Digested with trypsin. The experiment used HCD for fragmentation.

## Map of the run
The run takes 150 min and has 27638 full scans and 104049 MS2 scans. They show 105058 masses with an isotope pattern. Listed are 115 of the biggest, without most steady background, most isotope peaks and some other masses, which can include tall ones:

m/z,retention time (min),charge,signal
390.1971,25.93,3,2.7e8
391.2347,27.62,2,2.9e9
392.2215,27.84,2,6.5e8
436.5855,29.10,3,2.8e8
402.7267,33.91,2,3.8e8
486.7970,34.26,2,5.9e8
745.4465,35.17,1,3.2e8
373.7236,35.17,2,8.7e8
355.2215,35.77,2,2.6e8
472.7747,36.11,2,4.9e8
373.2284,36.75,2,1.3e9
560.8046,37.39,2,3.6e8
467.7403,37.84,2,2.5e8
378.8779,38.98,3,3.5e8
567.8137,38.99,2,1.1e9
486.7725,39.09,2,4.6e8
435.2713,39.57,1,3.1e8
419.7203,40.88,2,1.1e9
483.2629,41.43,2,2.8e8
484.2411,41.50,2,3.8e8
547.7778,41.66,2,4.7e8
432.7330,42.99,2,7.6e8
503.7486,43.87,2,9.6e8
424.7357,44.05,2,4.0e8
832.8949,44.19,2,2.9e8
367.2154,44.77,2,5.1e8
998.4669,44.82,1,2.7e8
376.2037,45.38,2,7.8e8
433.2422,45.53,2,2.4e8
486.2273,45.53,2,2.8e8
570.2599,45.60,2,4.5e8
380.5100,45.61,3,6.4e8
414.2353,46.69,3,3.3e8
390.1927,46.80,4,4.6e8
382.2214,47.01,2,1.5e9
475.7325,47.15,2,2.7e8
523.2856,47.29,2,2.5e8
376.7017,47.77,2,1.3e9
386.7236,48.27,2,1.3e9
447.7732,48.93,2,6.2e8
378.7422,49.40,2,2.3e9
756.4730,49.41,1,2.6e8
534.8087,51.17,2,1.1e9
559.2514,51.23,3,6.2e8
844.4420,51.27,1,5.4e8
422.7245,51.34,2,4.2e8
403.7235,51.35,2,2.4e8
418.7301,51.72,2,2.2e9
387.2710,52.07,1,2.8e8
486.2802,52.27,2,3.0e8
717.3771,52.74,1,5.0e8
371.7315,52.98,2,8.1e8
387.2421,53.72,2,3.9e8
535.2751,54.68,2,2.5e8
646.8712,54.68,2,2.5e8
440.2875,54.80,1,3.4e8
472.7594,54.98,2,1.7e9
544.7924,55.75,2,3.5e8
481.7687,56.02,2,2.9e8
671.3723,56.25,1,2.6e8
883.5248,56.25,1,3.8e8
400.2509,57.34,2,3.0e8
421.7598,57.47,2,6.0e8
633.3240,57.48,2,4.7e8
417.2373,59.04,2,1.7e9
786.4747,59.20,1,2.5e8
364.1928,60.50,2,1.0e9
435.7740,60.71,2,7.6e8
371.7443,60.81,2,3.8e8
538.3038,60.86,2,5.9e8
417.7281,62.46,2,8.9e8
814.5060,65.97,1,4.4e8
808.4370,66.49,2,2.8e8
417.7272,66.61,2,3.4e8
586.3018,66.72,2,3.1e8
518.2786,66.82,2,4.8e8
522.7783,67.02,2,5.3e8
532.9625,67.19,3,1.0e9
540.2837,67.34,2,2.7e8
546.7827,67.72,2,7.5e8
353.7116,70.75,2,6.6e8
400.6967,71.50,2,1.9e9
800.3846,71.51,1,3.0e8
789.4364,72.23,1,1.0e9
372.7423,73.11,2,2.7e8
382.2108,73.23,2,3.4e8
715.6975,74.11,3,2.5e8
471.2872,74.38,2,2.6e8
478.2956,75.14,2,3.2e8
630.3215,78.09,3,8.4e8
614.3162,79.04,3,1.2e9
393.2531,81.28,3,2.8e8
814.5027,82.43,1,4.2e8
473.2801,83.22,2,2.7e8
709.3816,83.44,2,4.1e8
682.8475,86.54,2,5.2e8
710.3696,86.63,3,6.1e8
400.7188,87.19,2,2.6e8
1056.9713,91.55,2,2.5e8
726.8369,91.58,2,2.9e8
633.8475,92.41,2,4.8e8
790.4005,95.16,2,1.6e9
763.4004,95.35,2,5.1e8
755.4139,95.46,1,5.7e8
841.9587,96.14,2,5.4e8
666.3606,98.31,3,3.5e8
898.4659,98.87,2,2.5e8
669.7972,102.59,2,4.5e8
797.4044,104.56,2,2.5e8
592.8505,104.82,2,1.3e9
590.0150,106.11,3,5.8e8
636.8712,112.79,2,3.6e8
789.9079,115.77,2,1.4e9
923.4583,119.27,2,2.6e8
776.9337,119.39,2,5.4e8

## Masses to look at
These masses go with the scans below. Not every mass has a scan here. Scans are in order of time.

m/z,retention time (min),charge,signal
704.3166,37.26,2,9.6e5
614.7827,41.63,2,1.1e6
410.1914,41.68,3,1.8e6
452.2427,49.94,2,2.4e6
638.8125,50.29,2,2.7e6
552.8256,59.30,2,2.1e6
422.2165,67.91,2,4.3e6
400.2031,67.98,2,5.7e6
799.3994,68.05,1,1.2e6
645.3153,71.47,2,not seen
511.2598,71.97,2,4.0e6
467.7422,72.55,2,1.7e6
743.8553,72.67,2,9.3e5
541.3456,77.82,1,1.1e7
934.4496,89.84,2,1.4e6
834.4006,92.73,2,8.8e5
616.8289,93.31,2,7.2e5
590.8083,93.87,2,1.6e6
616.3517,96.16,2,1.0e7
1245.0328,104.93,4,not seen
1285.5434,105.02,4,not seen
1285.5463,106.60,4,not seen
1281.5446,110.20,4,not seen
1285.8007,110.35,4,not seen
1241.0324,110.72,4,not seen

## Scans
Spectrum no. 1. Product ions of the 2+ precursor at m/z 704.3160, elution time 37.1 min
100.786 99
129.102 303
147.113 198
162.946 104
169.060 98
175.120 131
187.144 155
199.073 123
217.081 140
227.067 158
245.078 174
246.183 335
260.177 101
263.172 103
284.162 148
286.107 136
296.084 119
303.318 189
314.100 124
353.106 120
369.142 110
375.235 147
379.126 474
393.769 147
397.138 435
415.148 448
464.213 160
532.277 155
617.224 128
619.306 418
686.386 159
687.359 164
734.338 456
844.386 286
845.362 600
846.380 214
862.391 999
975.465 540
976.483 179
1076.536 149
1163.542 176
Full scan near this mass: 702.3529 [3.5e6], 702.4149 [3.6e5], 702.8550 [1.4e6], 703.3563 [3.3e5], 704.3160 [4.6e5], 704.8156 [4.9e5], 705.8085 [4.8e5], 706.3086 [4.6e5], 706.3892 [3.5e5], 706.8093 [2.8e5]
Peak assignments: 147.113 = y1 +K, 246.183 = y2 +V, 532.277 = y5 +NGD, 619.306 = y6 +S, 734.338 = y7 +D, 862.391 = y8 +Q, 975.465 = y9 +I, 1076.536 = y10 +T, 1163.542 = y11 +S, 245.078 = b2 +ED, 129.102 = y1-H2O, 844.386 = y8-H2O, 845.362 = y8-NH3, 227.067 = b2-H2O, 314.100 = b3-H2O, 415.148 = b4-H2O, 217.081 = a2
Best hit: EDSTIQDSNGDVK
Confidence: confident

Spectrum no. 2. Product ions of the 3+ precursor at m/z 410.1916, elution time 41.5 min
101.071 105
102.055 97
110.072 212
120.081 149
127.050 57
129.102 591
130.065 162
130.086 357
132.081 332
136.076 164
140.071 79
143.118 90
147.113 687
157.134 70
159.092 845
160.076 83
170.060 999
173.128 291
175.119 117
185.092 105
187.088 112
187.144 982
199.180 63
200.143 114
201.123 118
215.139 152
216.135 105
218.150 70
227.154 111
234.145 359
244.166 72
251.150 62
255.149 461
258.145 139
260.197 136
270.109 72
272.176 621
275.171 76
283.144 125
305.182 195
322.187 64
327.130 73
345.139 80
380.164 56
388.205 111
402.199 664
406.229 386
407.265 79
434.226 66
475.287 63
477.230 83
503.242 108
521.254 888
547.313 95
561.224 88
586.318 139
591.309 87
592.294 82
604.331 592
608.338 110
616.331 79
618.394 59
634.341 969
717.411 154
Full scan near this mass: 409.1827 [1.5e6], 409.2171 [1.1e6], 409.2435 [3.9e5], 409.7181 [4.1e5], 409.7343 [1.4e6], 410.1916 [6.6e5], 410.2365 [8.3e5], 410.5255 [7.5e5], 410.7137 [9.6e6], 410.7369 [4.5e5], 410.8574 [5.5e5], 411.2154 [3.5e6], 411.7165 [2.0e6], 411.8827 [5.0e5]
Peak assignments: 147.113 = y1 +K, 275.171 = y2 +Q, 477.230 = y4 +SD, 322.187 = b3 +AIH, 129.102 = y1-H2O, 130.086 = y1-NH3, 258.145 = y2-NH3, 187.088 = y3-NH3²⁺, 157.134 = a2, 101.071 = immonium Q, 102.055 = immonium E, 110.072 = immonium H, 159.092 = immonium W
Best hit: AIHWDESDQK
Confidence: leaning

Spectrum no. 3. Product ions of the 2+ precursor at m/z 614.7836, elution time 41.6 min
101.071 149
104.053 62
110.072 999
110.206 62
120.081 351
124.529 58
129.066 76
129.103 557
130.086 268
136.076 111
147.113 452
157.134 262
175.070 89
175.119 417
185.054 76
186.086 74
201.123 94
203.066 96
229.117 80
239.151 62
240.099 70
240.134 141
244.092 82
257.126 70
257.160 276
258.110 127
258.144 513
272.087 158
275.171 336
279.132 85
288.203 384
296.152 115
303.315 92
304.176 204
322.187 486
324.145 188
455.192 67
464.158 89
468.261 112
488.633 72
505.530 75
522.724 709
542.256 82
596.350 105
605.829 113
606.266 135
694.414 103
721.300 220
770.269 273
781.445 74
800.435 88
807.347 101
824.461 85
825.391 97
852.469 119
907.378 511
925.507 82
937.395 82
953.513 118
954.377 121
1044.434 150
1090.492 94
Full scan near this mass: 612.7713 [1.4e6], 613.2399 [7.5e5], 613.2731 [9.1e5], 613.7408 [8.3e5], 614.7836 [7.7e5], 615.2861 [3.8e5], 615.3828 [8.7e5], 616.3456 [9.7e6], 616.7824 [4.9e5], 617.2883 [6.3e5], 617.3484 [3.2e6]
Peak assignments: 147.113 = y1 +K, 275.171 = y2 +Q, 606.266 = y5 +ESD, 721.300 = y6 +D, 907.378 = y7 +W, 1044.434 = y8 +H, 522.724 = y8²⁺, 322.187 = b3 +AIH, 129.103 = y1-H2O, 130.086 = y1-NH3, 257.160 = y2-H2O, 258.144 = y2-NH3, 304.176 = b3-H2O, 157.134 = a2, 175.070 = internal SD-CO, 185.054 = internal SD-H2O, 203.066 = internal SD, 244.092 = internal DQ, 296.152 = internal HW-CO, 324.145 = internal HW, 101.071 = immonium Q, 110.072 = immonium H
Best hit: AIHWDESDQK
Confidence: confident

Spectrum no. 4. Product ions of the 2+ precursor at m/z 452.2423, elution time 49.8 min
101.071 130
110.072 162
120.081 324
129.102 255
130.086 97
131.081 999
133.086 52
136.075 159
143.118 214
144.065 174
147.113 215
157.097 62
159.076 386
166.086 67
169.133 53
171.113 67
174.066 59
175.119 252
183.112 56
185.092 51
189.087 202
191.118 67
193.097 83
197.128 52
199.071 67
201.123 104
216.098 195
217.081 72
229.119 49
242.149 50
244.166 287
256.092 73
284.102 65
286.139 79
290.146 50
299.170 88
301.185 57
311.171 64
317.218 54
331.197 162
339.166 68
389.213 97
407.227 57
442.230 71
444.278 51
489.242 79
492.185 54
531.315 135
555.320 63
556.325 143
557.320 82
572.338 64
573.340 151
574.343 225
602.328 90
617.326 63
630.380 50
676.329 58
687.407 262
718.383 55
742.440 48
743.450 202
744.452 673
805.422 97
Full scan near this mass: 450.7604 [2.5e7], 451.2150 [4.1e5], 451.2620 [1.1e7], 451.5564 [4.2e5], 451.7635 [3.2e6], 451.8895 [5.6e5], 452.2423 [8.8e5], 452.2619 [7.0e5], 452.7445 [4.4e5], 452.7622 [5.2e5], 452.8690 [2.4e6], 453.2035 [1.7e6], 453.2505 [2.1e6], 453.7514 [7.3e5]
Peak assignments: 147.113 = y1 +K, 317.218 = y3 +AV, 531.315 = y5 +VD, 630.380 = y6 +V, 687.407 = y7 +G, 217.081 = b2 +DT, 129.102 = y1-H2O, 130.086 = y1-NH3, 199.071 = b2-H2O, 256.092 = b3-H2O, 189.087 = a2
Best hit: DTGVVDAVK
Confidence: fairly confident

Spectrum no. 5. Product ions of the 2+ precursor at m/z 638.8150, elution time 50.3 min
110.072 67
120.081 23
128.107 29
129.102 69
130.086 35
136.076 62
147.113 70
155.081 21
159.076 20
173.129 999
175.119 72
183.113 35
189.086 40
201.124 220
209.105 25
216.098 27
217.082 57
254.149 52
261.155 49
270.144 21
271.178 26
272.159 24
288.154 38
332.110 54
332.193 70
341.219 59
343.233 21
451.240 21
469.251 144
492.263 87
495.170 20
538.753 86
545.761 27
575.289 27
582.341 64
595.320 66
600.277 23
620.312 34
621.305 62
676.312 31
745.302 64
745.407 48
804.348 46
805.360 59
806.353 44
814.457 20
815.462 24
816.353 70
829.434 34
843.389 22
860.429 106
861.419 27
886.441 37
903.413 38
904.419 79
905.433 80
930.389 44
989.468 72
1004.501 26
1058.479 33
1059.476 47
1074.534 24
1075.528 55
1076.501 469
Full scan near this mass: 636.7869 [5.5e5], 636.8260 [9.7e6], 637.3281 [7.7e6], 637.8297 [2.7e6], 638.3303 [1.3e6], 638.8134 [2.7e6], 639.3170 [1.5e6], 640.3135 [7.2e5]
Peak assignments: 147.113 = y1 +K, 261.155 = y2 +N, 332.193 = y3 +A, 469.251 = y4 +H, 582.341 = y5 +L, 745.407 = y6 +Y, 860.429 = y7 +D, 989.468 = y8 +E, 1076.501 = y9 +S, 538.753 = y9²⁺, 201.124 = b2 +SI, 288.154 = b3 +S, 129.102 = y1-H2O, 130.086 = y1-NH3, 451.240 = y4-H2O, 1059.476 = y9-NH3, 183.113 = b2-H2O, 270.144 = b3-H2O, 173.129 = a2, 189.086 = internal SE-CO, 209.105 = internal HA, 217.082 = internal SE, 332.110 = internal SED, 495.170 = internal SEDY, 110.072 = immonium H, 136.076 = immonium Y
Best hit: SISEDYLHANK
Confidence: confident

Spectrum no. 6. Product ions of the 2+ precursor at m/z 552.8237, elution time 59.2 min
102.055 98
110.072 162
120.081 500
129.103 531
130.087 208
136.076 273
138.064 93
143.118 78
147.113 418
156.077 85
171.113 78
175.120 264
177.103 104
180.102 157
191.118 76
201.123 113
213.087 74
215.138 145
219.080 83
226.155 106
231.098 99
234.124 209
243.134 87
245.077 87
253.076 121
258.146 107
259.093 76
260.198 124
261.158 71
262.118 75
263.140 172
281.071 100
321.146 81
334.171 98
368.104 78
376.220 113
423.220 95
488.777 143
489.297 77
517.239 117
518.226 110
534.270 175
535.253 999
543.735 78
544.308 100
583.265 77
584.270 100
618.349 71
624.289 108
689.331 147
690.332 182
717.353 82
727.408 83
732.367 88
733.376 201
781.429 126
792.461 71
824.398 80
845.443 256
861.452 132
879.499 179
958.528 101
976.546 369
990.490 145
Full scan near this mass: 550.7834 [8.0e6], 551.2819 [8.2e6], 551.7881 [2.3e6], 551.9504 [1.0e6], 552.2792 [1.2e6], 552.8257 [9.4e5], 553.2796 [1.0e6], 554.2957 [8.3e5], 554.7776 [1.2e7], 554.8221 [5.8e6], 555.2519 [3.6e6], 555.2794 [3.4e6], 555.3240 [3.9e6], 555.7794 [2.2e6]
Peak assignments: 147.113 = y1 +K, 260.198 = y2 +I, 792.461 = y8, 879.499 = y9 +S, 976.546 = y10 +P, 488.777 = y10²⁺, 226.155 = b2 +KP, 732.367 = b8, 845.443 = b9 +L, 958.528 = b10 +I, 129.103 = y1-H2O, 130.087 = y1-NH3, 544.308 = prec-NH3²⁺, 262.118 = internal GGF, 517.239 = internal PSGGFA, 120.081 = immonium F
Best hit: KPSGGFASLIK
Confidence: confident

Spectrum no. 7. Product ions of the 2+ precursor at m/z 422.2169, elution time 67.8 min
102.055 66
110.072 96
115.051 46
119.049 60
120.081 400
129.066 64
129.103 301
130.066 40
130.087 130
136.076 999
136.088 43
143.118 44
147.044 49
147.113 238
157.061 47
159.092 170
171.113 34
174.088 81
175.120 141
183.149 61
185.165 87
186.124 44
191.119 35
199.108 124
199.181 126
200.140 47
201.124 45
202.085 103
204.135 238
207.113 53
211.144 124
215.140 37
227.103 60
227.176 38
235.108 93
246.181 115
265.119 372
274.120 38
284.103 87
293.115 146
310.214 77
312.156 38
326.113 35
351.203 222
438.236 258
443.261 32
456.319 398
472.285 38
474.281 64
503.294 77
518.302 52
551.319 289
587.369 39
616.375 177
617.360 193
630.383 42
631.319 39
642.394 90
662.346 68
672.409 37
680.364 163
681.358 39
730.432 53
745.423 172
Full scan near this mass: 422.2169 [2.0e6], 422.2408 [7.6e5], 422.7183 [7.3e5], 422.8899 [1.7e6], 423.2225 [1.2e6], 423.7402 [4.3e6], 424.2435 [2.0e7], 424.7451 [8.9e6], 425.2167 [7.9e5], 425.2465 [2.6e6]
Peak assignments: 147.113 = y1 +K, 204.135 = y2 +G, 351.203 = y3 +F, 438.236 = y4 +S, 551.319 = y5 +I, 680.364 = y6 +E, 293.115 = b2 +YE, 129.103 = y1-H2O, 130.087 = y1-NH3, 186.124 = y2-H2O, 662.346 = y6-H2O, 265.119 = a2, 201.124 = internal IS, 207.113 = internal SF-CO, 235.108 = internal SF, 102.055 = immonium E, 120.081 = immonium F, 136.076 = immonium Y
Best hit: YEISFGK
Confidence: confident

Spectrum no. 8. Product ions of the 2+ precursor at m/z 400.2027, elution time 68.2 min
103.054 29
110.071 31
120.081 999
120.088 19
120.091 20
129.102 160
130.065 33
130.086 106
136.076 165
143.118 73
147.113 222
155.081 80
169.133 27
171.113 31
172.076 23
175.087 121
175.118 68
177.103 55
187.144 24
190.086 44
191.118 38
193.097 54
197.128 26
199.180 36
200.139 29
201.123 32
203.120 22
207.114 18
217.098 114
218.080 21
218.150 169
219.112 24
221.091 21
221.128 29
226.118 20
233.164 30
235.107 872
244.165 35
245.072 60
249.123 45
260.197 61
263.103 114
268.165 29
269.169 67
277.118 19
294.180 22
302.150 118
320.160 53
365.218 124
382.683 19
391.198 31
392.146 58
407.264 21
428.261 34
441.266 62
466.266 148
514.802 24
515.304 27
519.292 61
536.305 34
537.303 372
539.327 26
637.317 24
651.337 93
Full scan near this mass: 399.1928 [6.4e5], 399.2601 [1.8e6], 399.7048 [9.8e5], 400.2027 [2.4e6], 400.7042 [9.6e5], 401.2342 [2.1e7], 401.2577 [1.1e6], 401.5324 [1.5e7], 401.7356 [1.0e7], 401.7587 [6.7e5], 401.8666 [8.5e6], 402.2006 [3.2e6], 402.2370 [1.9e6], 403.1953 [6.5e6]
Peak assignments: 147.113 = y1 +K, 218.150 = y2 +A, 365.218 = y3 +F, 466.266 = y4 +T, 537.303 = y5 +A, 263.103 = b2 +DF, 129.102 = y1-H2O, 130.086 = y1-NH3, 200.139 = y2-H2O, 201.123 = y2-NH3, 519.292 = y5-H2O, 235.107 = a2, 391.198 = prec-H2O²⁺, 191.118 = internal FA-CO, 219.112 = internal FA, 221.128 = internal TF-CO, 249.123 = internal TF, 302.150 = internal FAT-H2O, 320.160 = internal FAT, 120.081 = immonium F
Best hit: DFATFAK
Confidence: confident

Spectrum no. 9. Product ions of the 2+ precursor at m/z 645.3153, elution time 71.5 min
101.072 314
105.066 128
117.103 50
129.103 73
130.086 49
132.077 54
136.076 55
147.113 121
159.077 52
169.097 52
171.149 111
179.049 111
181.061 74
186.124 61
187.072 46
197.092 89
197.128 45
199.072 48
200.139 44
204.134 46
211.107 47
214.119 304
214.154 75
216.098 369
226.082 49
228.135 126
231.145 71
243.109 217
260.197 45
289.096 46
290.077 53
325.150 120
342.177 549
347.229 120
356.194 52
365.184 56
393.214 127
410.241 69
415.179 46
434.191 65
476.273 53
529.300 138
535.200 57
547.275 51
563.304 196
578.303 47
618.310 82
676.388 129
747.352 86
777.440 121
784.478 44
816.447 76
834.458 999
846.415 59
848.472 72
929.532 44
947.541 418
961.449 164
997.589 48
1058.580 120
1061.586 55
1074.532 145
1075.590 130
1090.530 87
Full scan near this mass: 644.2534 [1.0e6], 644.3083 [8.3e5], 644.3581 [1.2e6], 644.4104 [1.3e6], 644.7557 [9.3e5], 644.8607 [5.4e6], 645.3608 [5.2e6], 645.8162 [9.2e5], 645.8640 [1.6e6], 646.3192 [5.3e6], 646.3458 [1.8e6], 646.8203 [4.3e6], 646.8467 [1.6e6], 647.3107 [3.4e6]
Peak assignments: 147.113 = y1 +K, 204.134 = y2 +G, 434.191 = y4 +DD, 547.275 = y5 +L, 618.310 = y6 +A, 747.352 = y7 +E, 846.415 = y8 +V, 961.449 = y9 +D, 1074.532 = y10 +I, 216.098 = b2 +SQ, 129.103 = y1-H2O, 130.086 = y1-NH3, 186.124 = y2-H2O, 199.072 = b2-NH3, 101.072 = immonium Q
Best hit: SQIDVEALDDGK
Confidence: confident

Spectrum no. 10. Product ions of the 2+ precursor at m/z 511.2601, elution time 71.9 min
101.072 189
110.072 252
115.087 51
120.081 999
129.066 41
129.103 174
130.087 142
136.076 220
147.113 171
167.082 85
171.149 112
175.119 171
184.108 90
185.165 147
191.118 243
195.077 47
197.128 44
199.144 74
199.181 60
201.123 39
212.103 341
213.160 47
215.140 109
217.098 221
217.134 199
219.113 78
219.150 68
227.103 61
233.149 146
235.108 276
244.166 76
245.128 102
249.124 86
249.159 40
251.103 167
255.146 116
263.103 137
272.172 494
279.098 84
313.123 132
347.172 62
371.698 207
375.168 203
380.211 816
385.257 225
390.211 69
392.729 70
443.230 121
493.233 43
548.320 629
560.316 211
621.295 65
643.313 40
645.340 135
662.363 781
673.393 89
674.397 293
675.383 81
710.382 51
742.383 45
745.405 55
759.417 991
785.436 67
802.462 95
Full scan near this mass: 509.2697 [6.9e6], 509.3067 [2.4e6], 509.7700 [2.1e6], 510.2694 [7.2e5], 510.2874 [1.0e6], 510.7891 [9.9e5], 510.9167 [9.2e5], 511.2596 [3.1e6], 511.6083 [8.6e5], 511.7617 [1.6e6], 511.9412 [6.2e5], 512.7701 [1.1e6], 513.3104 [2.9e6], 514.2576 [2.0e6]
Peak assignments: 175.119 = y1 +R, 272.172 = y2 +P, 385.257 = y3 +I, 548.320 = y4 +Y, 662.363 = y5 +N, 759.417 = y6 +P, 380.211 = y6²⁺, 263.103 = b2 +FD, 255.146 = y2-NH3, 645.340 = y5-NH3, 742.383 = y6-NH3, 371.698 = y6-NH3²⁺, 235.108 = a2, 184.108 = internal PN-CO, 212.103 = internal PN, 375.168 = internal PNY, 120.081 = immonium F, 136.076 = immonium Y
Best hit: FDPNYIPR
Confidence: confident

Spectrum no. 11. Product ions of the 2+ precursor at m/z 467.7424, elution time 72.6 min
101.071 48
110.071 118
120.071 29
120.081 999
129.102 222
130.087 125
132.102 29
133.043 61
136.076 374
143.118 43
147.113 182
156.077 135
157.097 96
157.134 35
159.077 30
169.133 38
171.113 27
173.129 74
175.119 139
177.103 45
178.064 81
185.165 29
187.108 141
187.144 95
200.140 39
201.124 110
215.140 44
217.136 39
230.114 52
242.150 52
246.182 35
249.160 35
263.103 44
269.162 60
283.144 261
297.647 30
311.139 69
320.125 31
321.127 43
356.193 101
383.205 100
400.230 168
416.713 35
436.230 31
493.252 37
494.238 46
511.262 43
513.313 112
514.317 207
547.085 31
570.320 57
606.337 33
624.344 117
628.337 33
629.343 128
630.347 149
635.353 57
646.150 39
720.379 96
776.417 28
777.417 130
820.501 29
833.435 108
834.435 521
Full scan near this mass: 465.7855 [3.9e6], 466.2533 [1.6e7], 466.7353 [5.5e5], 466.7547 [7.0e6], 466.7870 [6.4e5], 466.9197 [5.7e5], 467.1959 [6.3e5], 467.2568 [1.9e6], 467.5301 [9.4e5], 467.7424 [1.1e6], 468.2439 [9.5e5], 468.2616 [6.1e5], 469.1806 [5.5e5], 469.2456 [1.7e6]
Peak assignments: 156.077 = y1 +H, 269.162 = y2 +L, 383.205 = y3 +N, 511.262 = y4 +Q, 624.344 = y5 +I, 311.139 = b2 +FY, 493.252 = y4-H2O, 494.238 = y4-NH3, 283.144 = a2, 356.193 = internal IQN, 101.071 = immonium Q, 110.071 = immonium H, 120.081 = immonium F, 136.076 = immonium Y
Best hit: FYIQNLH
Confidence: fairly confident

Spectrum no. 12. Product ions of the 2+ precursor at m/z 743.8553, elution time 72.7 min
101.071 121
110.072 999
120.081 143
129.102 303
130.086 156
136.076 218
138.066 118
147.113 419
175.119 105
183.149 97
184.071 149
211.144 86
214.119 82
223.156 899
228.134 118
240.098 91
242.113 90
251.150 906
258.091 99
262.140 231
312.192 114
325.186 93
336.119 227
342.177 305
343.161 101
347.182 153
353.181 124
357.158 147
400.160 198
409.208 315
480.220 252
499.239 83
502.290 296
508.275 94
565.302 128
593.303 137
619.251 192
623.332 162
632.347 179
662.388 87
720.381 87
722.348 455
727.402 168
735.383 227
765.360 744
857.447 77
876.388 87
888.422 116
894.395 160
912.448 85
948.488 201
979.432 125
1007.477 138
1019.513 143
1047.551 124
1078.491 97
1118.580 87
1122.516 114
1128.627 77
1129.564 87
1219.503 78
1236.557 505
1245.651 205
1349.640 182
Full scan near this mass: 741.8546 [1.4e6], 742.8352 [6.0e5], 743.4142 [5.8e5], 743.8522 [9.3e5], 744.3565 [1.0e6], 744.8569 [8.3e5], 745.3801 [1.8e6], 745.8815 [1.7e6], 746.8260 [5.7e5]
Peak assignments: 147.113 = y1 +K, 262.140 = y2 +D, 409.208 = y3 +F, 508.275 = y4 +V, 765.360 = y6 +PC[Carbamidomethyl], 894.395 = y7 +E, 1007.477 = y8 +I, 1122.516 = y9 +D, 1236.557 = y10 +N, 1349.640 = y11 +L, 251.150 = b2 +HL, 480.220 = b4 +ND, 593.303 = b5 +I, 722.348 = b6 +E, 979.432 = b8 +PC[Carbamidomethyl], 1078.491 = b9 +V, 129.102 = y1-H2O, 130.086 = y1-NH3, 876.388 = y7-H2O, 347.182 = b3-H2O, 223.156 = a2, 228.134 = internal LN, 258.091 = internal PC[Carbamidomethyl], 343.161 = internal LND, 357.158 = internal PC[Carbamidomethyl]V, 619.251 = internal PC[Carbamidomethyl]VFD, 110.072 = immonium H, 120.081 = immonium F
Best hit: HLNDIEPC[Carbamidomethyl]VFDK
Confidence: confident

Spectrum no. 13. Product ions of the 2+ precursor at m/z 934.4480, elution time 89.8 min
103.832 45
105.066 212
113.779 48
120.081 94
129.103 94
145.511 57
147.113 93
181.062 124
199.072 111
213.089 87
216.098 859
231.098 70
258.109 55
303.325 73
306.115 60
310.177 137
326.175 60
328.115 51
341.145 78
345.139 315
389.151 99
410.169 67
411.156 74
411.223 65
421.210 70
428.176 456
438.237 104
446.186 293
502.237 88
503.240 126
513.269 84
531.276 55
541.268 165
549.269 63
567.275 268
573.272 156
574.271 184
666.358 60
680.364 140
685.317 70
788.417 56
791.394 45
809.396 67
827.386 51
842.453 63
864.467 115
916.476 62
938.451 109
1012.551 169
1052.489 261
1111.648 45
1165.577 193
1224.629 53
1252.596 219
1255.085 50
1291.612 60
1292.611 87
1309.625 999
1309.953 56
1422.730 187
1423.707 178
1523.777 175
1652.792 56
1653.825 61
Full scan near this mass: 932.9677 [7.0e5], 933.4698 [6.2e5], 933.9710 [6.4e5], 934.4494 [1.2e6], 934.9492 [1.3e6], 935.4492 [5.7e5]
Peak assignments: 147.113 = y1 +K, 310.177 = y2 +Y, 438.237 = y3 +Q, 567.275 = y4 +E, 680.364 = y5 +I, 809.396 = y6 +E, 938.451 = y7 +E, 1052.489 = y8 +N, 1165.577 = y9 +L, 1252.596 = y10 +S, 1309.625 = y11 +G, 1422.730 = y12 +I, 1523.777 = y13 +T, 1652.792 = y14 +E, 216.098 = b2 +SQ, 345.139 = b3 +E, 446.186 = b4 +T, 129.103 = y1-H2O, 421.210 = y3-NH3, 549.269 = y4-H2O, 791.394 = y6-H2O, 1291.612 = y11-H2O, 1292.611 = y11-NH3, 199.072 = b2-NH3, 328.115 = b3-NH3, 428.176 = b4-H2O, 541.268 = b5-H2O, 685.317 = b7-H2O, 213.089 = internal ET-H2O, 231.098 = internal ET, 258.109 = internal QE
Best hit: SQETIGSLNEEIEQYK
Confidence: confident

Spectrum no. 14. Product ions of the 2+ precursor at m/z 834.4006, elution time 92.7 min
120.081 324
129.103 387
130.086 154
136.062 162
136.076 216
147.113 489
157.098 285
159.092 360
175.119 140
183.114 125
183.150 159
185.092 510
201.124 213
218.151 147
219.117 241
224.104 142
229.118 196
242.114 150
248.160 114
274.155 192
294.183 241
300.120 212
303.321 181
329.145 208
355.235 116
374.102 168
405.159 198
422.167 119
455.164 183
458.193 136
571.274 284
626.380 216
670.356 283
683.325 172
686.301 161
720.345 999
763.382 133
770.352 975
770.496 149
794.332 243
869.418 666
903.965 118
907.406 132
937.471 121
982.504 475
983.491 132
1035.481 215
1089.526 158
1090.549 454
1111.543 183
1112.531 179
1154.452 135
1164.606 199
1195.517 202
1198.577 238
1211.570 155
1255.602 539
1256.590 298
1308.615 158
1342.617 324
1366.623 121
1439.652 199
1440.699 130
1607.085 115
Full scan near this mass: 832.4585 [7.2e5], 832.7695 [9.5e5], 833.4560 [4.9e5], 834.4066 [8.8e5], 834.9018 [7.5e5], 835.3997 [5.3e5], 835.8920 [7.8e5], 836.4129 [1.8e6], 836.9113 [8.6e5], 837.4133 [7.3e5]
Peak assignments: 147.113 = y1 +K, 294.183 = y2 +F, 683.325 = y6, 770.352 = y7 +S, 869.418 = y8 +V, 982.504 = y9 +L, 1111.543 = y10 +E, 1198.577 = y11 +S, 1255.602 = y12 +G, 1342.617 = y13 +S, 720.345 = y14²⁺ +P, 229.118 = b2 +LD, 686.301 = b7, 129.103 = y1-H2O, 130.086 = y1-NH3, 201.124 = a2, 157.098 = internal PS-CO, 185.092 = internal PS, 224.104 = internal PSG-H2O, 242.114 = internal PSG, 300.120 = internal DPS, 329.145 = internal PSGS, 571.274 = internal PSGSEL, 120.081 = immonium F
Best hit: LDPSGSELVSNSGMFK
Confidence: confident

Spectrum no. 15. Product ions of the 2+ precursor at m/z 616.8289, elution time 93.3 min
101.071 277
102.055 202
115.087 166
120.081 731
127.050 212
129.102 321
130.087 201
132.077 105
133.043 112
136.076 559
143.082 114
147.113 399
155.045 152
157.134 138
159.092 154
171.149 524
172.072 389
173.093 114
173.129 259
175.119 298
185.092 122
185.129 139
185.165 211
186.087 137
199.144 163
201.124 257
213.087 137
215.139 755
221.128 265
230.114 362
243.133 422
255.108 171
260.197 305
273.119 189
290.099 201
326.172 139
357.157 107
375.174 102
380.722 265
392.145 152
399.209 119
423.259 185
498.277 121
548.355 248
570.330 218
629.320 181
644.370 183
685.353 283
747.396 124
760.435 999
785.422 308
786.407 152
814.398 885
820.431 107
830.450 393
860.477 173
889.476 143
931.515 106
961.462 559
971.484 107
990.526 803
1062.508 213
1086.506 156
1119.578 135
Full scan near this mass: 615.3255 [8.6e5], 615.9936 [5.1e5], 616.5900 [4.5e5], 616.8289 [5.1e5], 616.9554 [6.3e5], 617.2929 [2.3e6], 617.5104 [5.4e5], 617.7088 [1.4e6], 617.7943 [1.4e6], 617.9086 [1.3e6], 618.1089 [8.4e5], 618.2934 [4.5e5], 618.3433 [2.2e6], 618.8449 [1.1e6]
Peak assignments: 175.119 = y1 +R, 548.355 = y4 +LFI, 760.435 = y6 +PD, 380.722 = y6²⁺, 889.476 = y7 +E, 990.526 = y8 +T, 1119.578 = y9 +E, 243.133 = b2 +LE, 326.172 = b3-H2O, 215.139 = a2, 102.055 = immonium E, 120.081 = immonium F
Best hit: LETEPDLFIR
Confidence: confident

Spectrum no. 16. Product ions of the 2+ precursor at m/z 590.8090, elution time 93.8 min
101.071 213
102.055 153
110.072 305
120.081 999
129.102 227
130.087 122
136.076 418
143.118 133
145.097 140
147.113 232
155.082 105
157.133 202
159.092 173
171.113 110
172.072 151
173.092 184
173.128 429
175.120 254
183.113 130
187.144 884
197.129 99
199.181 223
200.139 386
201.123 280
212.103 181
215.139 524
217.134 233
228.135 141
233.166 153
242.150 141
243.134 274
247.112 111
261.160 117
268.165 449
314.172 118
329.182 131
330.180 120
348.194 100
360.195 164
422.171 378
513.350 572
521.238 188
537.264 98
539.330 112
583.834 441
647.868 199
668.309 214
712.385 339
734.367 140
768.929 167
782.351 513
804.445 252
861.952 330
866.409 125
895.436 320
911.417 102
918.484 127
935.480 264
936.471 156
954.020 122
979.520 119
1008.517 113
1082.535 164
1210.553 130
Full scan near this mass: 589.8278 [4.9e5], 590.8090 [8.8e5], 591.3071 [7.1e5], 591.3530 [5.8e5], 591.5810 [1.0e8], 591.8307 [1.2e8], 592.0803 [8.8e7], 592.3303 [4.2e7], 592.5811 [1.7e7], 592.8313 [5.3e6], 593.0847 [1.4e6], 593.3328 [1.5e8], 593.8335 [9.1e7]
Peak assignments: 147.113 = y1 +K, 422.171 = y3 +C[Carbamidomethyl]D, 521.238 = y4 +V, 668.309 = y5 +F, 782.351 = y6 +N, 895.436 = y7 +L, 1008.517 = y8 +L, 173.092 = b2 +AT, 129.102 = y1-H2O, 130.087 = y1-NH3, 155.082 = b2-H2O, 268.165 = b3-H2O, 145.097 = a2, 120.081 = immonium F
Best hit: ATLLNFVC[Carbamidomethyl]DK
Confidence: confident

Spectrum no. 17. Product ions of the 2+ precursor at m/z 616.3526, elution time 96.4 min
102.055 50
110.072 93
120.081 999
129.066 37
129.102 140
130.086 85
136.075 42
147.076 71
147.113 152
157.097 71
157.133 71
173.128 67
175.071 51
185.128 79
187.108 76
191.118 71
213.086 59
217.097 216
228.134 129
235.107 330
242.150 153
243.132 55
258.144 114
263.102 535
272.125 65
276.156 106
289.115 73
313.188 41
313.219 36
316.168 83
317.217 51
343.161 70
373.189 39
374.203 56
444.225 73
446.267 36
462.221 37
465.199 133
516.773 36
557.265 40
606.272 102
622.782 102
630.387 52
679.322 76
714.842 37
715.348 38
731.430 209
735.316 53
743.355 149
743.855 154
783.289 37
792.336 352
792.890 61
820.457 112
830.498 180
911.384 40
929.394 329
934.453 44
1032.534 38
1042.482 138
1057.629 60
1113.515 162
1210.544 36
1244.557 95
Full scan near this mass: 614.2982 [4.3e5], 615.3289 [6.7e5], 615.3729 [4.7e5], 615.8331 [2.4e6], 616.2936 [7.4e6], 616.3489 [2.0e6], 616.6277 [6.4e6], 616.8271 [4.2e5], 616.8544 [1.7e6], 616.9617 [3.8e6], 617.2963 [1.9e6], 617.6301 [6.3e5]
Peak assignments: 147.113 = y1 +K, 317.217 = y3 +GL, 630.387 = y6 +ALE, 731.430 = y7 +T, 830.498 = y8 +V, 1057.629 = y11 +GGL, 175.071 = b2 +SS, 289.115 = b4 +GG, 129.102 = y1-H2O, 130.086 = y1-NH3, 147.076 = a2, 102.055 = immonium E
Best hit: SSGGLVTALEGLK
Confidence: fairly confident

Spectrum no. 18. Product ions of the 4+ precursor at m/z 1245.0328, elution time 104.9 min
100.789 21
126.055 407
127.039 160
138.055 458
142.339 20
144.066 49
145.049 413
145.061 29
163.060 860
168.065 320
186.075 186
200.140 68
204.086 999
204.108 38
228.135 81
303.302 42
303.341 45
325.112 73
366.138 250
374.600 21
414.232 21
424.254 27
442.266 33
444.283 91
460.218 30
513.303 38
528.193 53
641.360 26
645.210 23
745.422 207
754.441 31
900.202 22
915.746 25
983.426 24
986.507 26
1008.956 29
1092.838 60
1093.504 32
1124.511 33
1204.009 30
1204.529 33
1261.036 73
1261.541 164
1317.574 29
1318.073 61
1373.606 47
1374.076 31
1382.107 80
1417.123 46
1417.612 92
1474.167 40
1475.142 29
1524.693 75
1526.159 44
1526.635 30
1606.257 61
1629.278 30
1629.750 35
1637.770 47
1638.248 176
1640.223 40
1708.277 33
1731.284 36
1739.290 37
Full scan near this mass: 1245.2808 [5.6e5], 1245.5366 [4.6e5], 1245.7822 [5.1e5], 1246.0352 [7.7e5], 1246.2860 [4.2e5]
Peak assignments: 444.283 = y4, 745.422 = y7 +PGF, 1261.036 = y21²⁺, 1317.574 = y22²⁺ +I, 1417.123 = y24²⁺ +AQ, 228.135 = b2 +NI, 442.266 = b4 +TL, 513.303 = b5 +A, 641.360 = b6 +Q, 754.441 = b7 +I, 424.254 = b4-H2O, 200.140 = a2, 138.055 = ox HexNAc fragment, 144.066 = ox HexNAc fragment, 168.065 = ox HexNAc-2H2O, 186.075 = ox HexNAc-H2O, 204.086 = ox HexNAc, 366.138 = ox HexHexNAc, 528.193 = ox Hex2HexNAc, 1637.770 = Y0²⁺, 1739.290 = Y1²⁺, 414.232 = internal TLAQ, 1261.541 = y21²⁺ iso1, 1318.073 = y22²⁺ iso1
Best hit: N[Glycan:HexNAc2Hex8]ITLAQIDC[Carbamidomethyl]TENQDLC[Carbamidomethyl]M[Oxidation]EHNIPGFPSLK
Confidence: fairly confident

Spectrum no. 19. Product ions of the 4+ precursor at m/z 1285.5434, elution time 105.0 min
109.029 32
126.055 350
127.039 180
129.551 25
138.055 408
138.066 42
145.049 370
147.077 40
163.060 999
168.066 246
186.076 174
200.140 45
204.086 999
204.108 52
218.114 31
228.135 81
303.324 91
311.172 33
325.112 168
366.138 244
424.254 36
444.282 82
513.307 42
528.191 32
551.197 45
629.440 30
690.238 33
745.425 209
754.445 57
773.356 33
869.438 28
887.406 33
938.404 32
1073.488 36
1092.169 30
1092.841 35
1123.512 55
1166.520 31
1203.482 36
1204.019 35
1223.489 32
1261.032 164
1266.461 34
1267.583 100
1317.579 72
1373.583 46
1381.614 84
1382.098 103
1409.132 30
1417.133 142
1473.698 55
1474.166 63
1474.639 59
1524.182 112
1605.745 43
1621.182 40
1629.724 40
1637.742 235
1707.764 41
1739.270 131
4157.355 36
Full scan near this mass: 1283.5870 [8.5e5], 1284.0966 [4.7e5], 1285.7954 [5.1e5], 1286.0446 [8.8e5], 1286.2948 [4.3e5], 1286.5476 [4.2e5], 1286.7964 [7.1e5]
Peak assignments: 444.282 = y4, 745.425 = y7 +PGF, 773.356 = y13²⁺, 887.406 = y15²⁺ +DL, 1123.512 = y19²⁺, 1261.032 = y21²⁺ +DC[Carbamidomethyl], 1317.579 = y22²⁺ +I, 1381.614 = y23²⁺ +Q, 1417.133 = y24²⁺ +A, 1473.698 = y25²⁺ +L, 1524.182 = y26²⁺ +T, 228.135 = b2 +NI, 513.307 = b5 +TLA, 754.445 = b7 +QI, 311.172 = b3-H2O, 424.254 = b4-H2O, 200.140 = a2, 138.055 = ox HexNAc fragment, 168.066 = ox HexNAc-2H2O, 186.076 = ox HexNAc-H2O, 204.086 = ox HexNAc, 366.138 = ox HexHexNAc, 528.191 = ox Hex2HexNAc, 1092.169 = Y0³⁺, 1637.742 = Y0²⁺, 1739.270 = Y1²⁺
Best hit: N[Glycan:HexNAc2Hex9]ITLAQIDC[Carbamidomethyl]TENQDLC[Carbamidomethyl]M[Oxidation]EHNIPGFPSLK
Confidence: fairly confident

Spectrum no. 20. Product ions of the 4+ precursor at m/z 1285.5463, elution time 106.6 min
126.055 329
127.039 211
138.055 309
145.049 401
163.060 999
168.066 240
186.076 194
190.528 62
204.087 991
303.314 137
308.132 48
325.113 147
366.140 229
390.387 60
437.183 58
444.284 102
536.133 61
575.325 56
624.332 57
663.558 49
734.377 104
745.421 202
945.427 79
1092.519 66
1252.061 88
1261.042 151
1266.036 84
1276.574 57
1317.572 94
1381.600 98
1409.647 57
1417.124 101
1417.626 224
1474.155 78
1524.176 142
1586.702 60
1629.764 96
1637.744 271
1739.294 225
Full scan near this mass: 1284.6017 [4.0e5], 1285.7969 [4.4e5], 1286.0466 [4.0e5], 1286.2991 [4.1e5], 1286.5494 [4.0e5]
Peak assignments: 444.284 = y4, 745.421 = y7 +PGF, 1261.042 = y21²⁺, 1317.572 = y22²⁺ +I, 1381.600 = y23²⁺ +Q, 1417.124 = y24²⁺ +A, 1524.176 = y26²⁺ +TL, 1252.061 = y21-H2O²⁺, 624.332 = b6-NH3, 138.055 = ox HexNAc fragment, 168.066 = ox HexNAc-2H2O, 186.076 = ox HexNAc-H2O, 204.087 = ox HexNAc, 366.140 = ox HexHexNAc, 1637.744 = Y0²⁺, 1739.294 = Y1²⁺, 1417.626 = y24²⁺ iso1
Best hit: N[Glycan:HexNAc2Hex9]ITLAQIDC[Carbamidomethyl]TENQDLC[Carbamidomethyl]M[Oxidation]EHNIPGFPSLK
Confidence: fairly confident

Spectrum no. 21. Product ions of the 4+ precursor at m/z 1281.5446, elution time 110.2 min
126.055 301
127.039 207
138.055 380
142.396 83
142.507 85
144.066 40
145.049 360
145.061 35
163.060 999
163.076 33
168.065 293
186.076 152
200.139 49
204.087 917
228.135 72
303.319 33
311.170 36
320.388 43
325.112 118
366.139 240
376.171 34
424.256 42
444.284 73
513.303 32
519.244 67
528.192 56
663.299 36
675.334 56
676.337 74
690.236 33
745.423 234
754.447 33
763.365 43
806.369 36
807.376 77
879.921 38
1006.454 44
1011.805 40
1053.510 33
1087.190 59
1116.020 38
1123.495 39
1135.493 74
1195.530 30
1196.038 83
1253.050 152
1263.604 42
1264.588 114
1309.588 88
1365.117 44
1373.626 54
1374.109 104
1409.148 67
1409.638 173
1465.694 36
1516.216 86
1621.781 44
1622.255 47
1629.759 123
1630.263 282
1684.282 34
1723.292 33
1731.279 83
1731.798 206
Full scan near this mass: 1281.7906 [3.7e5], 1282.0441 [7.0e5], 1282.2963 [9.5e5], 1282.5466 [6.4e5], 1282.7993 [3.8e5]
Peak assignments: 444.284 = y4, 745.423 = y7 +PGF, 1195.530 = y20²⁺, 1253.050 = y21²⁺ +D, 1309.588 = y22²⁺ +I, 1409.148 = y24²⁺ +AQ, 1465.694 = y25²⁺ +L, 1516.216 = y26²⁺ +T, 228.135 = b2 +NI, 513.303 = b5 +TLA, 754.447 = b7 +QI, 1373.626 = b12, 676.337 = y12-H2O²⁺, 1365.117 = y23-NH3²⁺, 311.170 = b3-H2O, 424.256 = b4-H2O, 1135.493 = b19-NH3²⁺, 200.139 = a2, 138.055 = ox HexNAc fragment, 144.066 = ox HexNAc fragment, 168.065 = ox HexNAc-2H2O, 186.076 = ox HexNAc-H2O, 204.087 = ox HexNAc, 366.139 = ox HexHexNAc, 528.192 = ox Hex2HexNAc, 1629.759 = Y0²⁺, 1731.279 = Y1²⁺, 1196.038 = y20²⁺ iso1, 1409.638 = y24²⁺ iso1, 1630.263 = Y0²⁺ iso1
Best hit: N[Glycan:HexNAc2Hex9]ITLAQIDC[Carbamidomethyl]TENQDLC[Carbamidomethyl]MEHNIPGFPSLK
Confidence: fairly confident

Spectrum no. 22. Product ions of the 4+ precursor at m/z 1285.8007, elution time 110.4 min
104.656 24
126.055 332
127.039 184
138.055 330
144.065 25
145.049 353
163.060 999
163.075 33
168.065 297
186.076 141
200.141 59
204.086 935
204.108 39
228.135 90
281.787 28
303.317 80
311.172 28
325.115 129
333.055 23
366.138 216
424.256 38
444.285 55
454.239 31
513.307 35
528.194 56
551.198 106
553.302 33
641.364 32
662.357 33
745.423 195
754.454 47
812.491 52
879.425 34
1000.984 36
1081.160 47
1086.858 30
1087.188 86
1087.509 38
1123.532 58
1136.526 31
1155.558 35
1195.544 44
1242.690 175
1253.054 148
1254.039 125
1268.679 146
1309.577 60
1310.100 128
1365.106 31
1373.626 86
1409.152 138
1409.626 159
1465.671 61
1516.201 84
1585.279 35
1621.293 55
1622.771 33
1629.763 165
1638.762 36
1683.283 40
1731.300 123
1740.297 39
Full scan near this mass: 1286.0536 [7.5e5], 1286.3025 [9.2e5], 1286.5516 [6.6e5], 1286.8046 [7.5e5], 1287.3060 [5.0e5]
Peak assignments: 444.285 = y4, 745.423 = y7 +PGF, 879.425 = y15²⁺, 1195.544 = y20²⁺, 1253.054 = y21²⁺ +D, 1309.577 = y22²⁺ +I, 1409.152 = y24²⁺ +AQ, 1465.671 = y25²⁺ +L, 1516.201 = y26²⁺ +T, 228.135 = b2 +NI, 513.307 = b5 +TLA, 641.364 = b6 +Q, 754.454 = b7 +I, 1373.626 = b12, 1365.106 = y23-NH3²⁺, 311.172 = b3-H2O, 424.256 = b4-H2O, 200.141 = a2, 138.055 = ox HexNAc fragment, 144.065 = ox HexNAc fragment, 168.065 = ox HexNAc-2H2O, 186.076 = ox HexNAc-H2O, 204.086 = ox HexNAc, 366.138 = ox HexHexNAc, 528.194 = ox Hex2HexNAc, 1086.858 = Y0³⁺, 1629.763 = Y0²⁺, 1731.300 = Y1²⁺, 1087.188 = Y0³⁺ iso1
Best hit: NITLAQIDC[Carbamidomethyl]TENQDLC[Carbamidomethyl]MEHNIPGFPSLK plus an N-glycan near 1882 Da; its composition is open
Confidence: fairly confident

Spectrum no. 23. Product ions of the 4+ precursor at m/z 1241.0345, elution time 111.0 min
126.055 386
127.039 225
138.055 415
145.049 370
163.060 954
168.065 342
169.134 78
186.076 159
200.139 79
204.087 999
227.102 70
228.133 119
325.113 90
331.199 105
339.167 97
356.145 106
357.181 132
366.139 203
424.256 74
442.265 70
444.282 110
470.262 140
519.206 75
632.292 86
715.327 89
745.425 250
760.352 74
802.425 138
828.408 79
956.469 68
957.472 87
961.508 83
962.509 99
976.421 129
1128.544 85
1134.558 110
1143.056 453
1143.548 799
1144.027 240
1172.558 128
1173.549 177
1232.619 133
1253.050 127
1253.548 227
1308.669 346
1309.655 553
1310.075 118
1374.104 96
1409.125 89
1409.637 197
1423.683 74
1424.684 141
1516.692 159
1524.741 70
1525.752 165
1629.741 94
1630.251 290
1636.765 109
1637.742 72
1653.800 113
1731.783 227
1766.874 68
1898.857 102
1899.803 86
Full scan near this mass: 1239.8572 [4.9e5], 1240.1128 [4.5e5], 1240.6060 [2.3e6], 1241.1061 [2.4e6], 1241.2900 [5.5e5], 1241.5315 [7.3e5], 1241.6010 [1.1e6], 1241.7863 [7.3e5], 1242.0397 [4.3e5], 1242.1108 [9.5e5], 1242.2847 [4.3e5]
Peak assignments: no assignments
Best hit: not identified

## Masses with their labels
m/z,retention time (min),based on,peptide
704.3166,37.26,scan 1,EDSTIQDSNGDVK
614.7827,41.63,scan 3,AIHWDESDQK
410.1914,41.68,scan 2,AIHWDESDQK (uncertain)
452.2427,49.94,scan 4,DTGVVDAVK
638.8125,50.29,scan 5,SISEDYLHANK
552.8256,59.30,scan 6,KPSGGFASLIK
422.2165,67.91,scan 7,YEISFGK
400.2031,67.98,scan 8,DFATFAK
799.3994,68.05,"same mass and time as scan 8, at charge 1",DFATFAK
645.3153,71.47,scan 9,SQIDVEALDDGK
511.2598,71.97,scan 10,FDPNYIPR
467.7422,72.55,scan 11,FYIQNLH
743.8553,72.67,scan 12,HLNDIEPC[Carbamidomethyl]VFDK
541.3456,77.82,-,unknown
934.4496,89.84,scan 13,SQETIGSLNEEIEQYK
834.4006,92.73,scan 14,LDPSGSELVSNSGMFK
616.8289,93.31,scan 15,LETEPDLFIR
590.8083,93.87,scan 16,ATLLNFVC[Carbamidomethyl]DK
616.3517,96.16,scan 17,SSGGLVTALEGLK
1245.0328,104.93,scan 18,N[Glycan:HexNAc2Hex8]ITLAQIDC[Carbamidomethyl]TENQDLC[Carbamidomethyl]M[Oxidation]EHNIPGFPSLK
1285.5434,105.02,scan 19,N[Glycan:HexNAc2Hex9]ITLAQIDC[Carbamidomethyl]TENQDLC[Carbamidomethyl]M[Oxidation]EHNIPGFPSLK
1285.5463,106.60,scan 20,N[Glycan:HexNAc2Hex9]ITLAQIDC[Carbamidomethyl]TENQDLC[Carbamidomethyl]M[Oxidation]EHNIPGFPSLK
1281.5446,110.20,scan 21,N[Glycan:HexNAc2Hex9]ITLAQIDC[Carbamidomethyl]TENQDLC[Carbamidomethyl]MEHNIPGFPSLK
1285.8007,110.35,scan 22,"NITLAQIDC[Carbamidomethyl]TENQDLC[Carbamidomethyl]MEHNIPGFPSLK with an N-glycan of about 1882 Da, composition not settled"
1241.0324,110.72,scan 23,unknown